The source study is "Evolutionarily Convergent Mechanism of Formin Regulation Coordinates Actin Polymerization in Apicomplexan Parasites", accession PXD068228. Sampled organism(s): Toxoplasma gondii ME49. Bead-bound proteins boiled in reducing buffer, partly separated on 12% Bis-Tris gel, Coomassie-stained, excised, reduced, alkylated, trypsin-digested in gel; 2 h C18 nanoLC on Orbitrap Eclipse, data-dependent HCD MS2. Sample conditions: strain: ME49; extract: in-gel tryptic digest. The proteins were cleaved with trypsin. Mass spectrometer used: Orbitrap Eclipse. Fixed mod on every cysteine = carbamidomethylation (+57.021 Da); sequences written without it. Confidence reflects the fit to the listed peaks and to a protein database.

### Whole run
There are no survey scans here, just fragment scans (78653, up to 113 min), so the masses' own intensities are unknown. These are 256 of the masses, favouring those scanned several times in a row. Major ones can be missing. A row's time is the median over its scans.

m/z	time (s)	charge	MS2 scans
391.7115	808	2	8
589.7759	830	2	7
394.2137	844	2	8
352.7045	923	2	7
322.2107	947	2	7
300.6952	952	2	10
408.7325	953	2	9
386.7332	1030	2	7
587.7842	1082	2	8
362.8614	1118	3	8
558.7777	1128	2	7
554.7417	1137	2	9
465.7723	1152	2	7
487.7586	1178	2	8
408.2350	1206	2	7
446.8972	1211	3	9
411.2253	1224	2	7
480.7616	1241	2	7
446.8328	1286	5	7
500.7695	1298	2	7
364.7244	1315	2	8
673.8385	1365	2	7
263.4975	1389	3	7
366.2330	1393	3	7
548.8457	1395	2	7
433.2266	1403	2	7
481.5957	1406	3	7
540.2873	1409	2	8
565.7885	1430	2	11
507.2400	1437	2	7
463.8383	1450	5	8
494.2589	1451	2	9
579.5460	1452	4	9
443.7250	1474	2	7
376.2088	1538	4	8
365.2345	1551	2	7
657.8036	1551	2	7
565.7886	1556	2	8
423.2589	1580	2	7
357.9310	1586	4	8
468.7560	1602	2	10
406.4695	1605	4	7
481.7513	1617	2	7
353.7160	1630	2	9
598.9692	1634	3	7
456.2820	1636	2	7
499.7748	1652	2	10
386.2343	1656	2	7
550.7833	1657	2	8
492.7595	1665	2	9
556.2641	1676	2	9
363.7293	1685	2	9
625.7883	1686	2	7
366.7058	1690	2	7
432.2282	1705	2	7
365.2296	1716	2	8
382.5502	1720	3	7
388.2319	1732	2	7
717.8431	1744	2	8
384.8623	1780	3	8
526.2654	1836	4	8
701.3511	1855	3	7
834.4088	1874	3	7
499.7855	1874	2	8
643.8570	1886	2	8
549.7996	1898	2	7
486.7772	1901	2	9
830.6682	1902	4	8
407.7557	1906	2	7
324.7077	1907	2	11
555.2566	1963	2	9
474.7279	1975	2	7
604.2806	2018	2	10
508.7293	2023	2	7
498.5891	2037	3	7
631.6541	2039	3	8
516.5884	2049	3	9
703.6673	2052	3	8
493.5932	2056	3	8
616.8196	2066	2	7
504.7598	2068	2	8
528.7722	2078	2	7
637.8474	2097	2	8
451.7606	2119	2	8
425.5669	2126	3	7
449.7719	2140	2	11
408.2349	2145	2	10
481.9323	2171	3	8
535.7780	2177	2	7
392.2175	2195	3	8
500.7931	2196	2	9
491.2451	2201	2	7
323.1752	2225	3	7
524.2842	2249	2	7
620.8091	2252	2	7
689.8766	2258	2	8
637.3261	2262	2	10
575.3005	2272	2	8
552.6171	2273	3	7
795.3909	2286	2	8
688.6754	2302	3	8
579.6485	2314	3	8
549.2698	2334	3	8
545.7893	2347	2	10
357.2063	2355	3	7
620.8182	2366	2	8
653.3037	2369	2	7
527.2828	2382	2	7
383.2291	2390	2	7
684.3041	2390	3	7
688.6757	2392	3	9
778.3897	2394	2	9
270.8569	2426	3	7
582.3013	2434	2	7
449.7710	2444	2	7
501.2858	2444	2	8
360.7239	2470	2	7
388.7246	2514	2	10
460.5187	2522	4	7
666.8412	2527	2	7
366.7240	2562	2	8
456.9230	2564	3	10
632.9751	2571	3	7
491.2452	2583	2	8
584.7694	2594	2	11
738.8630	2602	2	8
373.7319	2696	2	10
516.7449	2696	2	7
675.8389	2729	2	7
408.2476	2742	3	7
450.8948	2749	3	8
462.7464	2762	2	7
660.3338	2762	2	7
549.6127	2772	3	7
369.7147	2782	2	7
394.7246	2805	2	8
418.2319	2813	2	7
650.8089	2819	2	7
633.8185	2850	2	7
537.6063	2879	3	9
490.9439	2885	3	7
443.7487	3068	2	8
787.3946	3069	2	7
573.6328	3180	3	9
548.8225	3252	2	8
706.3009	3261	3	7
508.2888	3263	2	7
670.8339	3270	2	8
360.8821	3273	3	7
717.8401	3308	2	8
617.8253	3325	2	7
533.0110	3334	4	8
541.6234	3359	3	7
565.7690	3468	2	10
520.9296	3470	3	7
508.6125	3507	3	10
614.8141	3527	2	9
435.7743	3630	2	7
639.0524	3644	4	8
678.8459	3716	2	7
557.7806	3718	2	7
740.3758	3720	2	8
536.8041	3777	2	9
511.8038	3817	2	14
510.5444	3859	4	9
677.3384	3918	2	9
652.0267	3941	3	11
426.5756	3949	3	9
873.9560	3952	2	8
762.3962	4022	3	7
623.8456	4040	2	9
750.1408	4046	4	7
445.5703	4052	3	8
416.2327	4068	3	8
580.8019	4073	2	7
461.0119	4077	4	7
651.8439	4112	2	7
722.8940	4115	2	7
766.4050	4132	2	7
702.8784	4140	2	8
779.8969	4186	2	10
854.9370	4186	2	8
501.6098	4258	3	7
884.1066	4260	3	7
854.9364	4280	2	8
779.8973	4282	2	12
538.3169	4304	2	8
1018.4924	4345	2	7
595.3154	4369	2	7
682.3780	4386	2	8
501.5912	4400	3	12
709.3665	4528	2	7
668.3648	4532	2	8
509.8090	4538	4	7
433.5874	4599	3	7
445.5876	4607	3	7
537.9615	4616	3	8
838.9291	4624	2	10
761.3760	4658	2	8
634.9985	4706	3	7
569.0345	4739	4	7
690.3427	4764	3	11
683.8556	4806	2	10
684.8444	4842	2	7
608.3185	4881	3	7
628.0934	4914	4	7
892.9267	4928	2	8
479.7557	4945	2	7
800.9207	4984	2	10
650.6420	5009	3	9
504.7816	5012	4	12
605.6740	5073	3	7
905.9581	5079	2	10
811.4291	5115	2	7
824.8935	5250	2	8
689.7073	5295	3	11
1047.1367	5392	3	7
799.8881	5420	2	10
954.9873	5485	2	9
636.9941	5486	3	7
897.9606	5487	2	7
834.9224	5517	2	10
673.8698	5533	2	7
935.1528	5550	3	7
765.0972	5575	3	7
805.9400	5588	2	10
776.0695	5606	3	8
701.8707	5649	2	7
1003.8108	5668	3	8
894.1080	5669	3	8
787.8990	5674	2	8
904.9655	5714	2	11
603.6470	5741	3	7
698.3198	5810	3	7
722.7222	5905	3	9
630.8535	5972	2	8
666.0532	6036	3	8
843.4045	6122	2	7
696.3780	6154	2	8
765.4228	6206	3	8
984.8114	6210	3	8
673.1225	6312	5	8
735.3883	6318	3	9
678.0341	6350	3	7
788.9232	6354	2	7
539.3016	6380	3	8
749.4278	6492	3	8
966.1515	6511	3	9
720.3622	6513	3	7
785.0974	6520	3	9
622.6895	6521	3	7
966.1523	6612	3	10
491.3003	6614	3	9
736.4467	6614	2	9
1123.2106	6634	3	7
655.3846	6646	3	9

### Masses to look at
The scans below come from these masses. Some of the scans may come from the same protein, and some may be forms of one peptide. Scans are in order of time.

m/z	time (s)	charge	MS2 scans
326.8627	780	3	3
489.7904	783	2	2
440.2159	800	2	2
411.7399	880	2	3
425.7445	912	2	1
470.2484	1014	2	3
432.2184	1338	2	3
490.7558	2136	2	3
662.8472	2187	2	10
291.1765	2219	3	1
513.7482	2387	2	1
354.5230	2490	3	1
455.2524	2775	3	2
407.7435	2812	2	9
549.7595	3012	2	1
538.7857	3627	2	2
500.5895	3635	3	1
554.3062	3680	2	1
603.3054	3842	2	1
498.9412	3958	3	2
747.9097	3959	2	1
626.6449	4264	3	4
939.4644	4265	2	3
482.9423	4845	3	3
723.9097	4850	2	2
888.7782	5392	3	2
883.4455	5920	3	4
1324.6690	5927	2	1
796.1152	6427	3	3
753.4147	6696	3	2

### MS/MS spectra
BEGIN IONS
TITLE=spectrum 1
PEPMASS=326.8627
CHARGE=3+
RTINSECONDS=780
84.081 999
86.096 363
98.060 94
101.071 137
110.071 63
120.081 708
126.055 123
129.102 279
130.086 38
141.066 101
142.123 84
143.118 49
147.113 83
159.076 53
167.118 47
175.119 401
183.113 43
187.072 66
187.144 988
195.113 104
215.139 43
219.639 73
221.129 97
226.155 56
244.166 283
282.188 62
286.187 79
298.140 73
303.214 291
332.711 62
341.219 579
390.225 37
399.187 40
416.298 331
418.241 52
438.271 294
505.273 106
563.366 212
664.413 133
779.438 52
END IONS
Annotated peaks: y1 +R 175.119; y2 +K 303.214; y3 +I 416.298; y4 +F 563.366; y4++ 282.188; y5 +T 664.413; y5++ 332.711; y6 +D 779.438; y6++ 390.225; y2-NH3 286.187; b2-NH3 183.113; b3-NH3 298.140; b4-NH3 399.187; imm(K-NH3) 84.081; imm(L/I) 86.096; imm(F) 120.081
Peptide candidates: {"KADTFIKR": "99%"}

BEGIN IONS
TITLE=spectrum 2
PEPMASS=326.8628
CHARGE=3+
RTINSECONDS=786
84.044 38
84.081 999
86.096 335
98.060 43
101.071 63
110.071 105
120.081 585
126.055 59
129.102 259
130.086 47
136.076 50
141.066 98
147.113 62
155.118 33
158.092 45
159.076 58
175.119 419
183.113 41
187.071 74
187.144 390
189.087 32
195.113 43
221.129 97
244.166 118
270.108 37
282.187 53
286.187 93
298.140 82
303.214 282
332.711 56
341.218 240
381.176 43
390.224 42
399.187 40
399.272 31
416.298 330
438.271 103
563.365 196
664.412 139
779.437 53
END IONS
Same precursor as scan 1 and at about the same time. Shared peaks include scan 1's y2, y3, y4, y4++, y5, y5++, y6 and y6++.
Annotated peaks: y1 +R 175.119; y2 +K 303.214; y3 +I 416.298; y4 +F 563.365; y4++ 282.187; y5 +T 664.412; y5++ 332.711; y6 +D 779.437; y6++ 390.224; y1-NH3 158.092; y2-NH3 286.187; y3-NH3 399.272; b2-NH3 183.113; b3-NH3 298.140; b4-NH3 399.187; internal-AD-CO 159.076; internal-AD 187.071; imm(K-NH3) 84.081; imm(L/I) 86.096; imm(F) 120.081
Peptide candidates: {"KADTFIKR": "99%"}

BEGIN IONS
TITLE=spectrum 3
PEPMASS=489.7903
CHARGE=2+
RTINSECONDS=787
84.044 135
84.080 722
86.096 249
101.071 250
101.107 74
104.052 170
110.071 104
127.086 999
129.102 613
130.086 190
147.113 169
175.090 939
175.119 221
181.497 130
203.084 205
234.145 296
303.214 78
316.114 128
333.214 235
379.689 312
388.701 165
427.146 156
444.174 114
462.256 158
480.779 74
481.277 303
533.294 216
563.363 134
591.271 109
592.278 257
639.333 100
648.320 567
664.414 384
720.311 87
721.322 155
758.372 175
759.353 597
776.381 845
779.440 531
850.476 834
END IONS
The same neutral mass as scan 1, in a different charge state and at about the same time. Recurring here: that scan's y1, y2, y4, y5 and y6.
Annotated peaks: y1 +R 175.119; y2 +K 303.214; y4 +FI 563.363; y5 +T 664.414; y6 +D 779.440; y7 +A 850.476; a1 101.107; precursor-H2O++ 480.779; precursor-NH3++ 481.277; imm(K-NH3) 84.080; imm(L/I) 86.096
Peptide candidates: {"KADTFIKR": "99%"}

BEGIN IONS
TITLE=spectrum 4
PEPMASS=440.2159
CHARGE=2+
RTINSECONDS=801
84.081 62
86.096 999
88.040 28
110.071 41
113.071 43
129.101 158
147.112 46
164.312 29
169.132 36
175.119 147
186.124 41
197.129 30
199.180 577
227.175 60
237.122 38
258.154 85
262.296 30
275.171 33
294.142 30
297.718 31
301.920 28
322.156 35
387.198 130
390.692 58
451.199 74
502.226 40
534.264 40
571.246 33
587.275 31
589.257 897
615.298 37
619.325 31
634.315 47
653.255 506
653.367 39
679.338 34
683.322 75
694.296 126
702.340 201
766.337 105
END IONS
Annotated peaks: y1 +R 175.119; y2 +M[Oxidation] 322.156; y3 +E 451.199; y5 +SD 653.255; y6 +I 766.337; b2 +II 227.175; y2-CH4SO 258.154; y3-CH4SO 387.198; y4-CH4SO 502.226; y5-CH4SO 589.257; y6-CH4SO 702.340; a2 199.180; imm(L/I) 86.096; imm(D) 88.040
Peptide candidates: {"IISDEM[Oxidation]R": "99%"}

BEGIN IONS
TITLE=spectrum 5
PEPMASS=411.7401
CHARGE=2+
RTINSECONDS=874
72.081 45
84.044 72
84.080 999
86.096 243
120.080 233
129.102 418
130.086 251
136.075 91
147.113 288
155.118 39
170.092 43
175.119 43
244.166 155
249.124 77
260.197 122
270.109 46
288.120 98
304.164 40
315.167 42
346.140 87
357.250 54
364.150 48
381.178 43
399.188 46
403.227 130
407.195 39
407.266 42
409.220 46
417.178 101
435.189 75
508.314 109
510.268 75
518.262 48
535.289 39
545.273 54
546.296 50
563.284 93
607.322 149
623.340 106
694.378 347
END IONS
Compared with scan 3, this peptide measures about 156.10 Da lighter. Shifted by that mass: scan 3's y2 to 147.113 (y1 here), y4 to 407.266 (y3 here), y5 to 508.314 (y4 here), y6 to 623.340 (y5 here), y7 to 694.378 (y6 here).
Annotated peaks: y1 +K 147.113; y2 +I 260.197; y3 +F 407.266; y4 +T 508.314; y5 +D 623.340; y6 +A 694.378; b3 +KAD 315.167; b5 +TF 563.284; y1-H2O 129.102; y1-NH3 130.086; b4-NH3 399.188; b5-H2O 545.273; a5 535.289; precursor-NH3++ 403.227; internal-TF 249.124; internal-ADT-H2O 270.109; internal-ADT 288.120; internal-DTF-H2O 346.140; internal-DTF 364.150; internal-ADTF 435.189; imm(K-NH3) 84.080; imm(L/I) 86.096; imm(F) 120.080
Peptide candidates: {"KADTFIK": "99%"}

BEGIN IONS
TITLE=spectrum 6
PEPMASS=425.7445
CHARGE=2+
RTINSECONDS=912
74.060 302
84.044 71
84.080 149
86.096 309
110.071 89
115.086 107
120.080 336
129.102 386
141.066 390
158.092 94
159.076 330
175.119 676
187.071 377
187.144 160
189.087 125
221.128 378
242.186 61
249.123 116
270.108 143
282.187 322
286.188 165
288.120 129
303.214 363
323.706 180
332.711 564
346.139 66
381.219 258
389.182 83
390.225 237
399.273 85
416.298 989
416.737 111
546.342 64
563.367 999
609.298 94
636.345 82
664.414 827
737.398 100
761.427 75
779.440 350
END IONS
Against scan 3, this peptide measures about 128.09 Da lighter. Shared peaks include scan 3's y1, y2, y4, y5 and y6.
Annotated peaks: y1 +R 175.119; y2 +K 303.214; y3 +I 416.298; y4 +F 563.367; y4++ 282.187; y5 +T 664.414; y5++ 332.711; y6 +D 779.440; y6++ 390.225; b2 +AD 187.071; b3 +T 288.120; y1-NH3 158.092; y2-NH3 286.188; y3-NH3 399.273; y4-NH3 546.342; y5-H2O++ 323.706; y6-H2O 761.427; y6-H2O++ 381.219; b3-H2O 270.108; a2 159.076; precursor-H2O++ 416.737; internal-TF-CO 221.128; internal-IK 242.186; internal-TF 249.123; imm(T) 74.060; imm(K-NH3) 84.080; imm(L/I) 86.096; imm(F) 120.080
Peptide candidates: {"ADTFIKR": "99%"}

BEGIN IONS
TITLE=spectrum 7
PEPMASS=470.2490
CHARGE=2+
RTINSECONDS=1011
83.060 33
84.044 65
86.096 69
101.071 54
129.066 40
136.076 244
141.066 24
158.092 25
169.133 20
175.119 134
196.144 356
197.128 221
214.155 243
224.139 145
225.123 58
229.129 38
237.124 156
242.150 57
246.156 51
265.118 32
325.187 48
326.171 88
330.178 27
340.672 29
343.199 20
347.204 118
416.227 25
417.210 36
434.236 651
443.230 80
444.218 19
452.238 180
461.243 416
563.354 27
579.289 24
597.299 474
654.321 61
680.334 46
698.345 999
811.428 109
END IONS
Annotated peaks: y1 +R 175.119; y2 +A 246.156; y3 +T 347.204; y4 +S 434.236; y5 +Y 597.299; y6 +T 698.345; y7 +L 811.428; b2 +QL 242.150; b3 +T 343.199; y1-NH3 158.092; y2-NH3 229.129; y3-NH3 330.178; y4-H2O 416.227; y4-NH3 417.210; y5-H2O 579.289; y6-H2O 680.334; y6-H2O++ 340.672; b2-H2O 224.139; b2-NH3 225.123; b3-H2O 325.187; b3-NH3 326.171; a1 101.071; a2 214.155; precursor-H2O++ 461.243; internal-TY-CO 237.124; internal-TY 265.118; imm(Q-NH3) 84.044; imm(L/I) 86.096; imm(Y) 136.076
Peptide candidates: {"QLTYSTAR": "99%"}

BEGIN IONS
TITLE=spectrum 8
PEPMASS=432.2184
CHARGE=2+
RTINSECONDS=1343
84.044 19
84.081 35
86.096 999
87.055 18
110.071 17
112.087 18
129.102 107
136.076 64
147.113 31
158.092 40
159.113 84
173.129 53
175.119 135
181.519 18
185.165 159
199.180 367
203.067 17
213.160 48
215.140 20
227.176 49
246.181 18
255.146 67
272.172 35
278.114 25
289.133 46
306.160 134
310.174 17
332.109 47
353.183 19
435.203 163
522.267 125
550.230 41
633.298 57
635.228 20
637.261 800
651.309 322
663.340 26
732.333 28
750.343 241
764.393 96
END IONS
Compared with scan 4, this peptide measures about 16.00 Da lighter. The peaks in common include scan 4's b2 and y1. Moved by the same mass: scan 4's y2 to 306.160, y3 to 435.203, y5 to 637.261, y6 to 750.343.
Annotated peaks: y1 +R 175.119; y2 +M 306.160; y3 +E 435.203; y4 +D 550.230; y5 +S 637.261; y6 +I 750.343; b2 +II 227.176; y1-NH3 158.092; y2-NH3 289.133; y6-H2O 732.333; a2 199.180; internal-SD 203.067; internal-SDE 332.109; imm(E-H2O) 84.044; imm(L/I) 86.096; imm(R-NH3) 112.087
Peptide candidates: {"IISDEMR": "99%"}

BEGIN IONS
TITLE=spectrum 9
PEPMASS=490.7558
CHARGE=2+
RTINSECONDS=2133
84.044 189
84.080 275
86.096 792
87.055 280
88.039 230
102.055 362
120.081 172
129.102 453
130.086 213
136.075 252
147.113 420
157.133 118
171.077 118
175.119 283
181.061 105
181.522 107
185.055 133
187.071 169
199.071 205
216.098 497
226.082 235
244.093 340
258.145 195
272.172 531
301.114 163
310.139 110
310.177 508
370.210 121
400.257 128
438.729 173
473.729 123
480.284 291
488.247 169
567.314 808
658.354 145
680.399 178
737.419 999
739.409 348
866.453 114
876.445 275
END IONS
Annotated peaks: y1 +K 147.113; y2 +Y 310.177; y4 +GL 480.284; y5 +S 567.314; y6 +I 680.399; y7 +G 737.419; y8 +E 866.453; b2 +NE 244.093; b3 +G 301.114; y1-H2O 129.102; y1-NH3 130.086; b2-H2O 226.082; a1 87.055; a2 216.098; internal-EG 187.071; internal-GIS 258.145; imm(E-H2O) 84.044; imm(K-NH3) 84.080; imm(L/I) 86.096; imm(E) 102.055; imm(Y) 136.075
Peptide candidates: {"NEGISGLYK": "99%"}

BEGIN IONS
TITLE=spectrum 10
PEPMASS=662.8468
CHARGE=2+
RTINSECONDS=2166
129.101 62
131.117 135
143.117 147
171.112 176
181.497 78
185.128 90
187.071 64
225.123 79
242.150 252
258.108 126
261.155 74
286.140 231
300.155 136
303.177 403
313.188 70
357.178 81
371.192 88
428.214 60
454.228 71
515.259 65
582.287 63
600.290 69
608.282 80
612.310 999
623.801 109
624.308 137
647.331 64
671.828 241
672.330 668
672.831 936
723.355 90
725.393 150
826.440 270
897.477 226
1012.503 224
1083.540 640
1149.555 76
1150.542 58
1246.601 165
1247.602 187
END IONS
Annotated peaks: y2 +QR 303.177; y4 +PD 515.259; y5 +P 612.310; y6 +L 725.393; y7 +T 826.440; y8 +A 897.477; y9 +D 1012.503; y10 +A 1083.540; b2 +LQ 242.150; b3 +A 313.188; b4 +D 428.214; b2-NH3 225.123; b6-H2O 582.287; internal-AD 187.071; internal-ADA 258.108
Peptide candidates: {"LQADATLPPDQR": "99%"}

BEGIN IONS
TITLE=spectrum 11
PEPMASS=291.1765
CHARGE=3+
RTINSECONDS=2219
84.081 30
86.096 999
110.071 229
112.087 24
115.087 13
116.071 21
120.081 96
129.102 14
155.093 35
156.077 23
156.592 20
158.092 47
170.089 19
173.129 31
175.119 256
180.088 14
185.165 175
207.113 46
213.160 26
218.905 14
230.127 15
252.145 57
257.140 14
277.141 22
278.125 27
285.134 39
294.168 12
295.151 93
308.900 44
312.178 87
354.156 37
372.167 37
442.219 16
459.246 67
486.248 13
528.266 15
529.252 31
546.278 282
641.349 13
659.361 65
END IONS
Annotated peaks: y1 +R 175.119; y2 +H 312.178; y2++ 156.592; y3 +F 459.246; y3++ 230.127; y4 +S 546.278; y5 +L 659.361; b2 +IV 213.160; y1-NH3 158.092; y2-H2O 294.168; y2-NH3 295.151; y3-NH3 442.219; y4-H2O 528.266; y4-NH3 529.252; y5-H2O 641.349; a2 185.165; internal-FH-CO 257.140; internal-FH 285.134; internal-SFH-H2O 354.156; internal-SFH 372.167; imm(L/I) 86.096; imm(H) 110.071; imm(R-NH3) 112.087; imm(F) 120.081
Peptide candidates: {"IVLSFHR": "99%"}

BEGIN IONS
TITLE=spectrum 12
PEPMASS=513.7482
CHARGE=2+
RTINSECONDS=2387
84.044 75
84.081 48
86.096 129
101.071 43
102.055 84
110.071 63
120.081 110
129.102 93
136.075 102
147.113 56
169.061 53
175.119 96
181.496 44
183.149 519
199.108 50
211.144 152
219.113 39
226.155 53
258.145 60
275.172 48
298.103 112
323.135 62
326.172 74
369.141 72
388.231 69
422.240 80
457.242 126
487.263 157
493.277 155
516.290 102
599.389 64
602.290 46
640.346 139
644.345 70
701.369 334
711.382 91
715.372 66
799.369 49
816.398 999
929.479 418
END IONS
Annotated peaks: y1 +K 147.113; y2 +Q 275.172; y3 +F 422.240; y4 +A 493.277; y5 +F 640.346; y6 +A 711.382; y1-H2O 129.102; y2-NH3 258.145; b2-H2O 169.061; b3-H2O 298.103; b4-H2O 369.141; a1 102.055; imm(E-H2O) 84.044; imm(K-NH3) 84.081; imm(Q) 101.071; imm(F) 120.081
Peptide candidates: {"EGEAFAFQK": "99%"}

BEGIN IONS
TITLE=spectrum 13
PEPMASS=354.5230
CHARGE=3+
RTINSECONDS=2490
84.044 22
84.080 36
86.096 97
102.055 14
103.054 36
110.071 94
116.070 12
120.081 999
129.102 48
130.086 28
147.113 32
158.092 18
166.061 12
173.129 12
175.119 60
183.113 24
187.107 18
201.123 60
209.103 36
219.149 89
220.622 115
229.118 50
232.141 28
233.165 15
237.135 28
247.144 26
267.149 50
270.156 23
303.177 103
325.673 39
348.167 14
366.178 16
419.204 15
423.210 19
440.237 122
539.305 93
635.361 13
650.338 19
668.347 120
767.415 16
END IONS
Annotated peaks: y1 +R 175.119; y2 +G 232.141; y3 +A 303.177; y4 +H 440.237; y4++ 220.622; y5 +V 539.305; y5++ 270.156; y6 +E 668.347; y7 +V 767.415; y1-NH3 158.092; y4-NH3 423.210; y6-H2O 650.338; y6-H2O++ 325.673; a2 267.149; internal-VE-CO 201.123; internal-HA 209.103; internal-FV-CO 219.149; internal-VE 229.118; internal-VH 237.135; internal-FV 247.144; internal-EVH-H2O 348.167; internal-EVH 366.178; imm(E-H2O) 84.044; imm(E) 102.055; imm(H) 110.071; imm(F) 120.081
Peptide candidates: {"FFVEVHAGR": "99%"}

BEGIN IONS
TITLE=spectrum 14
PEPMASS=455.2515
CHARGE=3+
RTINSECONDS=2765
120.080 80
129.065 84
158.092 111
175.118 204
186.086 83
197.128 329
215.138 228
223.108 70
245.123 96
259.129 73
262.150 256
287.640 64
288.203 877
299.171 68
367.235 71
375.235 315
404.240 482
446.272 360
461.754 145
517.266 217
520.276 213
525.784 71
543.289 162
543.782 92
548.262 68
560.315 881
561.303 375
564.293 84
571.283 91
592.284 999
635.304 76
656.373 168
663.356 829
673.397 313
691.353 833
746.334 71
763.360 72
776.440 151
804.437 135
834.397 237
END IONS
Annotated peaks: y1 +R 175.118; y2 +S 262.150; y3 +I 375.235; y4 +A 446.272; y5 +N 560.315; y6 +L 673.397; b5 592.284; b6 +V 691.353; b7 +L 804.437; y1-NH3 158.092; y2-NH3 245.123; y5-NH3 543.289; y6-NH3 656.373; b4-H2O++ 259.129; b5-H2O++ 287.640; a6 663.356; a7 776.440; internal-NA 186.086; internal-LNA 299.171
Peptide candidates: {"RNYTGVLNAISR": "99%"}

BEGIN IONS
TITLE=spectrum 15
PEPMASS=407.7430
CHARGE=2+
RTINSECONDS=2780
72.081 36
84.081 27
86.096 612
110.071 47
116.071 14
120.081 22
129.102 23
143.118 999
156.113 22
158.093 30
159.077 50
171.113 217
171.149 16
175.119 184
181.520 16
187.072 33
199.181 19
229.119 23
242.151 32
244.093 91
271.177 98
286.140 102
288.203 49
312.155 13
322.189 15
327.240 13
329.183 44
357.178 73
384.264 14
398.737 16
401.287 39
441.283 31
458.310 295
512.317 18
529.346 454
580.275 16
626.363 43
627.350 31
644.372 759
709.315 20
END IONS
Annotated peaks: y1 +R 175.119; y2 +I 288.203; y3 +L 401.287; y4 +G 458.310; y5 +A 529.346; y6 +D 644.372; b2 +GL 171.113; b3 +D 286.140; b4 +A 357.178; y1-NH3 158.093; y2-NH3 271.177; y3-NH3 384.264; y4-NH3 441.283; y5-NH3 512.317; y6-H2O 626.363; y6-NH3 627.350; a2 143.118; a4 329.183; precursor-H2O++ 398.737; internal-DA-CO 159.077; internal-DA 187.072; internal-LD 229.119; internal-AGL 242.151; internal-DAG 244.093; imm(L/I) 86.096
Peptide candidates: {"GLDAGLIR": "99%"}

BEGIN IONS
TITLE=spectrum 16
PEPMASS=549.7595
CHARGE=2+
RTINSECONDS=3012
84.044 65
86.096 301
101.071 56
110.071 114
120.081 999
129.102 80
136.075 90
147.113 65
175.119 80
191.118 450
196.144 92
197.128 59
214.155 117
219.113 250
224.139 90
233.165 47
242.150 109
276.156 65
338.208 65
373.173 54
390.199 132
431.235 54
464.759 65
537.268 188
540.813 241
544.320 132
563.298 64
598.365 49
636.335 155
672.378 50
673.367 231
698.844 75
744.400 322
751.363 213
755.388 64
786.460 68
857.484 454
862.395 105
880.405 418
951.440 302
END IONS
Annotated peaks: y1 +K 147.113; y2 +E 276.156; y3 +N 390.199; y4 +F 537.268; y5 +V 636.335; y6 +D 751.363; y7 +E 880.405; y8 +A 951.440; b2 +FA 219.113; y1-H2O 129.102; y3-NH3 373.173; y7-H2O 862.395; a2 191.118; imm(E-H2O) 84.044; imm(F) 120.081
Peptide candidates: {"FAEDVFNEK": "99%"}
Likely also present: QLLAELQQR, charge 2, m/z 549.82; its peaks: y1 175.119; b2 242.150; y3 431.235; y4 544.320; y5 673.367; y6 744.400; y7 857.484

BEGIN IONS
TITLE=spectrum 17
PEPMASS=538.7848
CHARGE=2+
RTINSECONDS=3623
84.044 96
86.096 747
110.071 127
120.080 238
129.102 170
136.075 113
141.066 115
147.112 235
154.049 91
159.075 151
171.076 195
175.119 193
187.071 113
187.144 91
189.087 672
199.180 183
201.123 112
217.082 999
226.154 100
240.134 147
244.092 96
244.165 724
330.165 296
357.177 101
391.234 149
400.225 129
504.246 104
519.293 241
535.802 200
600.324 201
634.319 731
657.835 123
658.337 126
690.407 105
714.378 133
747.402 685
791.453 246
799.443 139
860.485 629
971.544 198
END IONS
Annotated peaks: y1 +K 147.112; y2 +P 244.165; y3 +F 391.234; y5 +GA 519.293; y6 +D 634.319; y7 +I 747.402; y8 +L 860.485; b2 +SE 217.082; b3 +L 330.165; y1-H2O 129.102; y2-H2O 226.154; a2 189.087; internal-DGA 244.092; internal-IDGA 357.177; imm(E-H2O) 84.044; imm(L/I) 86.096; imm(F) 120.080
Peptide candidates: {"SELIDGAFPK": "99%"}

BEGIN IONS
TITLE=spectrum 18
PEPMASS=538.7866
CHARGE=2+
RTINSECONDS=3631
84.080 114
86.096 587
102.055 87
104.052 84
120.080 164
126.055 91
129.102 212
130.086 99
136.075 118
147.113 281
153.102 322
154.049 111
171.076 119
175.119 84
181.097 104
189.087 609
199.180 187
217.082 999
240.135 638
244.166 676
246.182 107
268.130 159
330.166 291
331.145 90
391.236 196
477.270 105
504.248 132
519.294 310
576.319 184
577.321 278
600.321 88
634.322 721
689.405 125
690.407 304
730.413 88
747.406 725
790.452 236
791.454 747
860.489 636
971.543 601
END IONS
The same precursor as scan 17 and at about the same time. The peaks in common include scan 17's b3, y1, y2, y3, y5, y6, y7 and y8.
Annotated peaks: y1 +K 147.113; y2 +P 244.166; y3 +F 391.236; y5 +GA 519.294; y6 +D 634.322; y7 +I 747.406; y8 +L 860.489; b2 +SE 217.082; b3 +L 330.166; y1-H2O 129.102; y1-NH3 130.086; a2 189.087; imm(K-NH3) 84.080; imm(L/I) 86.096; imm(E) 102.055; imm(F) 120.080
Peptide candidates: {"SELIDGAFPK": "99%"}

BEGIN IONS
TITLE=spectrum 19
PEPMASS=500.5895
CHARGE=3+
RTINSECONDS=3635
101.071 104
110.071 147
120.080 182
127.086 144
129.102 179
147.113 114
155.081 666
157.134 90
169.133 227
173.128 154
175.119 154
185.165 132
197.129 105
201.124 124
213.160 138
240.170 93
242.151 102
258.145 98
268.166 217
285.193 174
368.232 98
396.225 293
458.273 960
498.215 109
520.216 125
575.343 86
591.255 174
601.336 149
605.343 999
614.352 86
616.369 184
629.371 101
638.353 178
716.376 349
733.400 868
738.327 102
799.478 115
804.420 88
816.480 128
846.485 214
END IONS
Annotated peaks: y1 +K 147.113; y5 616.369; y1-H2O 129.102; y2-NH3 258.145; b5-NH3 520.216; b6-NH3 591.255; b7-NH3 738.327; b9-H2O++ 498.215; a1 101.071; imm(H) 110.071; imm(F) 120.080
Peptide candidates: {"QGVDHAFEELVQK": "60%"}

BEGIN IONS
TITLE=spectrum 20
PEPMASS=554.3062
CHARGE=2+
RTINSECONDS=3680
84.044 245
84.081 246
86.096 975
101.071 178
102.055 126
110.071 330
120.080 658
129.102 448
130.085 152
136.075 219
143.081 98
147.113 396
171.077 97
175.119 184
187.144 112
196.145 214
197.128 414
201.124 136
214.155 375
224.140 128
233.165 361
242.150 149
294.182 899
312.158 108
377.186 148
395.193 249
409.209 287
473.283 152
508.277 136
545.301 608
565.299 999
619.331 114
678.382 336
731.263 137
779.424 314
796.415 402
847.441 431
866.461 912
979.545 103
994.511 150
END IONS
Annotated peaks: y1 +K 147.113; y2 +F 294.182; y3 +D 409.209; y4 +V 508.277; y5 +G 565.299; y6 +I 678.382; y7 +T 779.424; y8 +S 866.461; y9 +L 979.545; b2 +QL 242.150; y1-H2O 129.102; y1-NH3 130.085; b2-H2O 224.140; b3-NH3 312.158; b8-H2O 796.415; a1 101.071; a2 214.155; precursor-H2O++ 545.301; internal-LS 201.124; imm(Q-NH3) 84.044; imm(K-NH3) 84.081; imm(L/I) 86.096; imm(F) 120.080
Peptide candidates: {"QLSTIGVDFK": "99%"}

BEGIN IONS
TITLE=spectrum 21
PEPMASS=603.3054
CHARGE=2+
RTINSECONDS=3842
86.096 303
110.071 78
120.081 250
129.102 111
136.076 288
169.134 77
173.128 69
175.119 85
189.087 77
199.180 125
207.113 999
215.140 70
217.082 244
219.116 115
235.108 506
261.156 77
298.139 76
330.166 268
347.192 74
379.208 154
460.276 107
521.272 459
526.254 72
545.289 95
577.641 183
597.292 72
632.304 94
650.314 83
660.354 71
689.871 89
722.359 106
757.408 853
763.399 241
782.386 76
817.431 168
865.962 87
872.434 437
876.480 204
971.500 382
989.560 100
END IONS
Annotated peaks: y3 +AEK 347.192; y4 +L 460.276; y6 +AE 660.354; y7 +P 757.408; y7++ 379.208; y8 +D 872.434; y9 +V 971.500; b2 +SF 235.108; y1-H2O 129.102; y3-NH3 330.166; a2 207.113; internal-PAE 298.139; imm(L/I) 86.096; imm(F) 120.081
Peptide candidates: {"SFVDPAELAEK": "99%"}

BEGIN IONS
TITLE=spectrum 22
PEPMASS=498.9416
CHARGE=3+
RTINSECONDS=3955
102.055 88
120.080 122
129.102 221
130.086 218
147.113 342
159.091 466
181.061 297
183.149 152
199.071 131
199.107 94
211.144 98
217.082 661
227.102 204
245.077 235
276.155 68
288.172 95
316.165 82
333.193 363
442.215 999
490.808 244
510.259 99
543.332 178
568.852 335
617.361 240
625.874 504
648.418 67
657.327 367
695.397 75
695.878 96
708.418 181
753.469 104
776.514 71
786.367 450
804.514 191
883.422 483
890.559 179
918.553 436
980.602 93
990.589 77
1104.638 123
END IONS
Annotated peaks: y1 +K 147.113; y2 +W 333.193; y4 +PL 543.332; y6 +PL 753.469; y8 +AR 980.602; y8++ 490.808; y10++ +GV 568.852; y11++ +N 625.874; b2 +DE 245.077; y1-H2O 129.102; y1-NH3 130.086; y2-NH3 316.165; y11-NH3++ 617.361; a2 217.082; internal-PL-CO 183.149; internal-PL 211.144; imm(E) 102.055; imm(W) 159.091
Peptide candidates: {"DENGVARPLPLWK": "99%"}

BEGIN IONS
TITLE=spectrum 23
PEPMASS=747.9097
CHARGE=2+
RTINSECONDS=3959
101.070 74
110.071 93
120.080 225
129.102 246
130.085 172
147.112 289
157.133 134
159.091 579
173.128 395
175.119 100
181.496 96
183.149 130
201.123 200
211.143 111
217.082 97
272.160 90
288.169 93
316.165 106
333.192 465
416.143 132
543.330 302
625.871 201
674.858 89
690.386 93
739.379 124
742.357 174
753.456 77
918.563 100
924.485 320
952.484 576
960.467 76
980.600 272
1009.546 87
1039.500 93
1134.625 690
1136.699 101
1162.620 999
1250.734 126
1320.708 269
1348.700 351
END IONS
The same neutral mass as scan 22, at another charge and at about the same time. The peaks in common include scan 22's y1, y2, y4, y6, y8 and y11++.
Annotated peaks: y1 +K 147.112; y2 +W 333.192; y4 +PL 543.330; y6 +PL 753.456; y8 +AR 980.600; y10 +GV 1136.699; y11 +N 1250.734; y11++ 625.871; y12++ +E 690.386; b4 416.143; b7 +VAR 742.357; b9 +PL 952.484; b11 +PL 1162.620; b12 +W 1348.700; b12++ 674.858; y1-H2O 129.102; y1-NH3 130.085; y2-NH3 316.165; a2 217.082; a9 924.485; a11 1134.625; a12 1320.708; precursor-NH3++ 739.379; internal-PL-CO 183.149; internal-PL 211.143; imm(W) 159.091
Peptide candidates: {"DENGVARPLPLWK": "99%"}

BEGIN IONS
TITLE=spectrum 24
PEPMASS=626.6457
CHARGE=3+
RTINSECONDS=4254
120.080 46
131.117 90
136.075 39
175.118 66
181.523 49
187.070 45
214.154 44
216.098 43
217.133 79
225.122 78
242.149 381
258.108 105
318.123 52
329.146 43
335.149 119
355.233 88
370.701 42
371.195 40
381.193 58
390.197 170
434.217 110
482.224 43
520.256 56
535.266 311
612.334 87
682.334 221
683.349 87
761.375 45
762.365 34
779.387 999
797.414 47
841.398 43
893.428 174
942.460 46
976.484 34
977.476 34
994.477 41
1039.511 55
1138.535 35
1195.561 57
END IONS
Annotated peaks: y1 +R 175.118; y2 +C 335.149; y3 +V 434.217; y4 +T 535.266; y5 +F 682.334; y6 +P 779.387; y6++ 390.197; y7 +N 893.428; y8 +T 994.477; y10 +GS 1138.535; y11 +G 1195.561; b2 +IQ 242.149; b3 +L 355.233; b6 +AGE 612.334; b9 +AGG 797.414; y2-NH3 318.123; y6-H2O 761.375; y6-NH3 762.365; y6-H2O++ 381.193; b2-NH3 225.122; a2 214.154; internal-GE 187.070; internal-TN 216.098; internal-AGE 258.108; internal-AGEA 329.146; internal-LAGE 371.195; imm(F) 120.080
Peptide candidates: {"IQLAGEAGGSTNPFTVCR": "99%"}

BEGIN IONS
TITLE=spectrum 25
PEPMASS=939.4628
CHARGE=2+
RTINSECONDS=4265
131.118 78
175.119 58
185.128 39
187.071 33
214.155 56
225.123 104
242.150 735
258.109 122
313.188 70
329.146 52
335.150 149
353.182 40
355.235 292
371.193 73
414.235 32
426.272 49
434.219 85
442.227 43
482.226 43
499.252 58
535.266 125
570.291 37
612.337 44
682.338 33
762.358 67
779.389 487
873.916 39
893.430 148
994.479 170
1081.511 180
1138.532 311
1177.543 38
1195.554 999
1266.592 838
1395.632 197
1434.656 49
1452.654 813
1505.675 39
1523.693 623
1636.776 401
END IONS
Same neutral mass as scan 24, at another charge and at about the same time. The peaks in common include scan 24's y3, y4, y5, y6, y7, y8, y10 and y11.
Annotated peaks: y1 +R 175.119; y2 +C 335.150; y3 +V 434.219; y4 +T 535.266; y5 +F 682.338; y6 +P 779.389; y7 +N 893.430; y8 +T 994.479; y9 +S 1081.511; y10 +G 1138.532; y11 +G 1195.554; y12 +A 1266.592; y13 +E 1395.632; y14 +G 1452.654; y15 +A 1523.693; y16 +L 1636.776; b2 +IQ 242.150; b3 +L 355.235; b4 +A 426.272; b6 +GE 612.337; y11-H2O 1177.543; y14-H2O 1434.656; y15-H2O 1505.675; y17-H2O++ 873.916; b2-NH3 225.123; a2 214.155; internal-LA 185.128; internal-GE 187.071; internal-AGE 258.109; internal-QLA 313.188; internal-AGEA 329.146; internal-LAGE 371.193
Peptide candidates: {"IQLAGEAGGSTNPFTVCR": "99%"}

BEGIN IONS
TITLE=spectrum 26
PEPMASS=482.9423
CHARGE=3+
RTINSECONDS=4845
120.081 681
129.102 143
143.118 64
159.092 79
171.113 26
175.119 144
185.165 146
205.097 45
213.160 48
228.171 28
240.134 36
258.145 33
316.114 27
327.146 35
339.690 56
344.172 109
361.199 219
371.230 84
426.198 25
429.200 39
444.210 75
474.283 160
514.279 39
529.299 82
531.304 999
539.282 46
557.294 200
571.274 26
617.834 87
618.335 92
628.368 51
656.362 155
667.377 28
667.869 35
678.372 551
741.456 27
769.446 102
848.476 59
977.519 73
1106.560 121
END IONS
Annotated peaks: y1 +R 175.119; y2 +W 361.199; y3 +L 474.283; y4 +G 531.304; y5 +F 678.372; y5++ 339.690; y7 +GL 848.476; y8 +E 977.519; y9 +E 1106.560; y10++ +K 617.834; b2 +IV 213.160; b6 656.362; b7 +L 769.446; y2-NH3 344.172; y4-NH3 514.279; a2 185.165; a6 628.368; a7 741.456; internal-GL-CO 143.118; internal-GL 171.113; internal-FG 205.097; internal-VK 228.171; internal-KE-H2O 240.134; internal-KE 258.145; internal-EEG 316.114; internal-EEGL 429.200; internal-KEEG 444.210; imm(F) 120.081; imm(W) 159.092; y10++ isotope 618.335
Peptide candidates: {"IVKEEGLFGLWR": "99%"}

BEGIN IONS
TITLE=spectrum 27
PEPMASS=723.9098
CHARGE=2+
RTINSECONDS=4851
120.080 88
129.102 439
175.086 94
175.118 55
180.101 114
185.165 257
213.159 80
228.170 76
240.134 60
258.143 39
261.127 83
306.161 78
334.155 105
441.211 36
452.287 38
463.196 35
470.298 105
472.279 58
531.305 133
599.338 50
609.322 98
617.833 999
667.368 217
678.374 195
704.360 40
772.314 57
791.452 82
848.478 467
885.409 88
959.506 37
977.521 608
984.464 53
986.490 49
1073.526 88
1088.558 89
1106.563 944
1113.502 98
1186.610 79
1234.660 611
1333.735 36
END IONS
The same neutral mass as scan 26, in a different charge state and at about the same time. Shared peaks include scan 26's b2, y1, y4, y5, y7, y8, y9 and y10++.
Annotated peaks: y1 +R 175.118; y4 +GLW 531.305; y5 +F 678.374; y6 +L 791.452; y7 +G 848.478; y8 +E 977.521; y9 +E 1106.563; y10 +K 1234.660; y10++ 617.833; y11 +V 1333.735; y11++ 667.368; b2 +IV 213.159; b4 +KE 470.298; b5 +E 599.338; y8-H2O 959.506; y9-H2O 1088.558; y10-NH3++ 609.322; b4-H2O 452.287; a2 185.165; internal-VK 228.170; internal-KE-H2O 240.134; internal-KE 258.143; imm(F) 120.080
Peptide candidates: {"IVKEEGLFGLWR": "99%"}

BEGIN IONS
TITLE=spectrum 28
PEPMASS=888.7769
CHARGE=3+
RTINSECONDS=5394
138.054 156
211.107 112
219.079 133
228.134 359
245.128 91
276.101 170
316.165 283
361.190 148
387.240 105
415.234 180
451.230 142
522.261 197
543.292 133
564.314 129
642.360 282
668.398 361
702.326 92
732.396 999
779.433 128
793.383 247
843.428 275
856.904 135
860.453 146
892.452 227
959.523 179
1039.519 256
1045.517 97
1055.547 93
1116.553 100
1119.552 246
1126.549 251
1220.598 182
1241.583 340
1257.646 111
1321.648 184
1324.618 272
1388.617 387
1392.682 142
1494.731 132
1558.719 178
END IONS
Annotated peaks: y4 522.261; y6 +PI 732.396; y7 +Q 860.453; y8 +V 959.523; y9 +C 1119.552; y10 +T 1220.598; y11 +T 1321.648; y12 +A 1392.682; b2 +VQ 228.134; b5 +PFA 543.292; b6 +V 642.360; y6-CH4SO 668.398; y7-NH3 843.428; y9-CH4SO 1055.547; y11-CH4SO 1257.646; b2-NH3 211.107; internal-PF 245.128; internal-PFA 316.165; internal-PFAV 415.234
Peptide candidates: {"VQPFAVGGLSGCVATTCVQPIDM[Oxidation]IK": "90%"}

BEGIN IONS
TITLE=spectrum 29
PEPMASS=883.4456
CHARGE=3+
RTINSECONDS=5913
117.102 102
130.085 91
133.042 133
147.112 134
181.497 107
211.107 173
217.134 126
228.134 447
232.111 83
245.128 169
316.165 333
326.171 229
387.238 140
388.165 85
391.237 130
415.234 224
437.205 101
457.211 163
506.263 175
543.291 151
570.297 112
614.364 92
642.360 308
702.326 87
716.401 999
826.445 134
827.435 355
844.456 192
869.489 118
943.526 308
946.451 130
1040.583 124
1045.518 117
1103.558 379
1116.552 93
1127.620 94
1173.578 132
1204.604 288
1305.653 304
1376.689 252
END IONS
Compared with scan 28, the neutral mass is about 15.99 Da lighter. Recurring here: scan 28's b2, b5 and b6. Moved by the same mass: that scan's y4 to 506.263, y6 to 716.401, y7 to 844.456, y8 to 943.526, y9 to 1103.558.
Annotated peaks: y1 +K 147.112; y3 +MI 391.237; y4 +D 506.263; y6 +PI 716.401; y7 +Q 844.456; y8 +V 943.526; y9 +C 1103.558; y10 +T 1204.604; y11 +T 1305.653; y12 +A 1376.689; b2 +VQ 228.134; b5 +PFA 543.291; b6 +V 642.360; b9 +GGL 869.489; b12 +SGC 1173.578; y1-NH3 130.085; y7-H2O 826.445; y7-NH3 827.435; b2-NH3 211.107; a6 614.364; internal-PF-CO 217.134; internal-PF 245.128; internal-PFA 316.165; internal-PID 326.171; internal-CVQ 388.165; internal-PFAV 415.234; internal-PIDM 457.211; internal-PIDMI 570.297; imm(C(cam)) 133.042
Peptide candidates: {"VQPFAVGGLSGCVATTCVQPIDMIK": "99%"}

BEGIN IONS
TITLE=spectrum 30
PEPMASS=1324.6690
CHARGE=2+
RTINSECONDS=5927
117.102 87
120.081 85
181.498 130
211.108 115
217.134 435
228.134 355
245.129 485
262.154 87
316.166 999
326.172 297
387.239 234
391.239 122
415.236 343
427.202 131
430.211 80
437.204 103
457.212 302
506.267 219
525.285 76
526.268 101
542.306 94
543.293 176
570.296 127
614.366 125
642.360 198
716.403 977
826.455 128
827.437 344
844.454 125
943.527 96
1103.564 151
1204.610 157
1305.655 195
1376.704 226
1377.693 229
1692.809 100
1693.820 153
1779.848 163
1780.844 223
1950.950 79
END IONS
Same neutral mass as scan 29, at another charge and at about the same time. Shared peaks include scan 29's y4, y6, y7, y8, y9, y10, y11 and y12.
Annotated peaks: y3 +MIK 391.239; y4 +D 506.267; y6 +PI 716.403; y7 +Q 844.454; y8 +V 943.527; y9 +C 1103.564; y10 +T 1204.610; y11 +T 1305.655; y12 +A 1376.704; y15 +GCV 1692.809; y16 +S 1779.848; b2 +VQ 228.134; b5 +PFA 543.293; b6 +V 642.360; y7-H2O 826.455; y7-NH3 827.437; b2-NH3 211.108; b5-H2O 525.285; b5-NH3 526.268; a6 614.366; internal-PF-CO 217.134; internal-PF 245.129; internal-PFA 316.166; internal-PID 326.172; internal-PFAV 415.236; internal-PIDM 457.212; internal-PIDMI 570.296; imm(F) 120.081; y15 isotope 1693.820; y16 isotope 1780.844
Peptide candidates: {"VQPFAVGGLSGCVATTCVQPIDMIK": "99%"}

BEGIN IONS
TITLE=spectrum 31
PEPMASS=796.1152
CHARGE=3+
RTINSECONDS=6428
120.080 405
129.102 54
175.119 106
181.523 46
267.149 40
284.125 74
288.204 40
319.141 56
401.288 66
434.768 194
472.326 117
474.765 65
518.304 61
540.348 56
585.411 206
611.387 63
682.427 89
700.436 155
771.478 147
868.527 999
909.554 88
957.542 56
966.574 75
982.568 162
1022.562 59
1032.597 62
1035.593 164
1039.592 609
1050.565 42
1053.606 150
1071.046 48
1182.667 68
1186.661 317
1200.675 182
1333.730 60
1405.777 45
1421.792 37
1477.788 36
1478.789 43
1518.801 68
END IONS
Annotated peaks: y1 +R 175.119; y2 +I 288.204; y3 +L 401.288; y4 +A 472.326; y5 +L 585.411; y6 +D 700.436; y7 +A 771.478; y8 +P 868.527; y8++ 434.768; y9 +N 982.568; y10 +G 1039.592; y11 +F 1186.661; y12 +F 1333.730; y14 +GS 1477.788; b6 540.348; b7 +A 611.387; b8 +A 682.427; b11 +GGL 909.554; b12 +G 966.574; b13 +S 1053.606; b14 +F 1200.675; b17 +FGN 1518.801; y10-NH3 1022.562; b13-H2O 1035.593; b13-H2O++ 518.304; b14-H2O 1182.667; internal-PAD 284.125; internal-FGN 319.141; imm(F) 120.080; y14 isotope 1478.789
Peptide candidates: {"KAVAGLAAGGLGSFFGNPADLALIR": "99%"}

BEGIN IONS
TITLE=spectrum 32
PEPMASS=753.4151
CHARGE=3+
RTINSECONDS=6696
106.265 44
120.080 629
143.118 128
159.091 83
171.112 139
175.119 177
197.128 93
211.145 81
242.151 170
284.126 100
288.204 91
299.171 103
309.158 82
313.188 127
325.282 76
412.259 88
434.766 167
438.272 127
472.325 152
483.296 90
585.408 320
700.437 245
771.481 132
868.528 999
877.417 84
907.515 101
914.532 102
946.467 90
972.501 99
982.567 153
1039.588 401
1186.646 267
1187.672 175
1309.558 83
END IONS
Relative to scan 31, the neutral mass is about 128.10 Da lighter. Shared peaks include scan 31's y5, y6, y7, y8, y8++, y9, y10 and y11. Shifted by that mass: that scan's b6 to 412.259 (b5 here), b7 to 483.296 (b6 here).
Annotated peaks: y1 +R 175.119; y2 +I 288.204; y4 +AL 472.325; y5 +L 585.408; y6 +D 700.437; y7 +A 771.481; y8 +P 868.528; y8++ 434.766; y9 +N 982.567; y10 +G 1039.588; y11 +F 1186.646; b2 +AV 171.112; b3 +A 242.151; b4 +G 299.171; b5 +L 412.259; b6 +A 483.296; a2 143.118; internal-PAD 284.126; internal-AGLA 313.188; imm(F) 120.080
Peptide candidates: {"AVAGLAAGGLGSFFGNPADLALIR": "99%"}

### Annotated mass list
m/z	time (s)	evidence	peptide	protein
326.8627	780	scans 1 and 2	KADTFIKR	OMT
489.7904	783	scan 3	KADTFIKR	OMT
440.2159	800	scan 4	IISDEM[Oxidation]R	OMT
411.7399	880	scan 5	KADTFIK	OMT
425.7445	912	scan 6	ADTFIKR	OMT
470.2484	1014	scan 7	QLTYSTAR	OMT
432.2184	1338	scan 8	IISDEMR	OMT
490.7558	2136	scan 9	NEGISGLYK	OMT
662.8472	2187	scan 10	LQADATLPPDQR	OMT
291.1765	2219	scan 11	IVLSFHR	Transmembrane protein (S8EZY3)
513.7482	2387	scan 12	EGEAFAFQK	Rab18/RabC-family small GTPase (A0A125YME8)
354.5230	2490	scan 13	FFVEVHAGR	Transmembrane protein (S8EZY3)
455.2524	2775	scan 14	RNYTGVLNAISR	OMT
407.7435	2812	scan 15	GLDAGLIR	OMT
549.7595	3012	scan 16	FAEDVFNEK	Rab18/RabC-family small GTPase (A0A125YME8)
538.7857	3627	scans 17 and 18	SELIDGAFPK	Transmembrane protein (S8EZY3)
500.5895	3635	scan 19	QGVDHAFEELVQK (uncertain)	Rab18/RabC-family small GTPase (A0A125YME8), if the peptide is right
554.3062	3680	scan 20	QLSTIGVDFK	Rab18/RabC-family small GTPase (A0A125YME8)
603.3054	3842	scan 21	SFVDPAELAEK	Transmembrane protein (S8EZY3)
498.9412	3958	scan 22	DENGVARPLPLWK	OMT
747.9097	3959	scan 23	DENGVARPLPLWK	OMT
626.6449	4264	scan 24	IQLAGEAGGSTNPFTVCR	OMT
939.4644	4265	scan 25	IQLAGEAGGSTNPFTVCR	OMT
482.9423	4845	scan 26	IVKEEGLFGLWR	OMT
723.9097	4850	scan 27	IVKEEGLFGLWR	OMT
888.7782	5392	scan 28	VQPFAVGGLSGCVATTCVQPIDM[Oxidation]IK	OMT
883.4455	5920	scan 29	VQPFAVGGLSGCVATTCVQPIDMIK	OMT
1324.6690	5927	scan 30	VQPFAVGGLSGCVATTCVQPIDMIK	OMT
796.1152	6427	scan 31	KAVAGLAAGGLGSFFGNPADLALIR	OMT
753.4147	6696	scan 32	AVAGLAAGGLGSFFGNPADLALIR	OMT

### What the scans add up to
- Scans 1, 2, 3, 4, 5, 6, 7, 8, 9, 10, 14, 15, 22, 23, 24, 25, 26, 27, 28, 29, 30, 31 and 32: 15 peptides of 2-oxoglutarate/malate translocase OMT (OMT, A0A125YNC4). These scans cover residues 20-52, 55-72, 77-101, 107-113 and 119-192 of its 323 residues.
- Scans 11, 13, 17, 18 and 21: 4 peptides of Transmembrane protein (TGME49_235130, S8EZY3). These scans cover residues 74-82, 138-147, 163-169 and 404-414 of its 487 residues.
- Scans 12, 16 and 20: 3 peptides of Rab18/RabC-family small GTPase (TGME49_313190, A0A125YME8). These scans cover residues 34-52 and 141-149 of its 212 residues. Scan 19 may belong here too.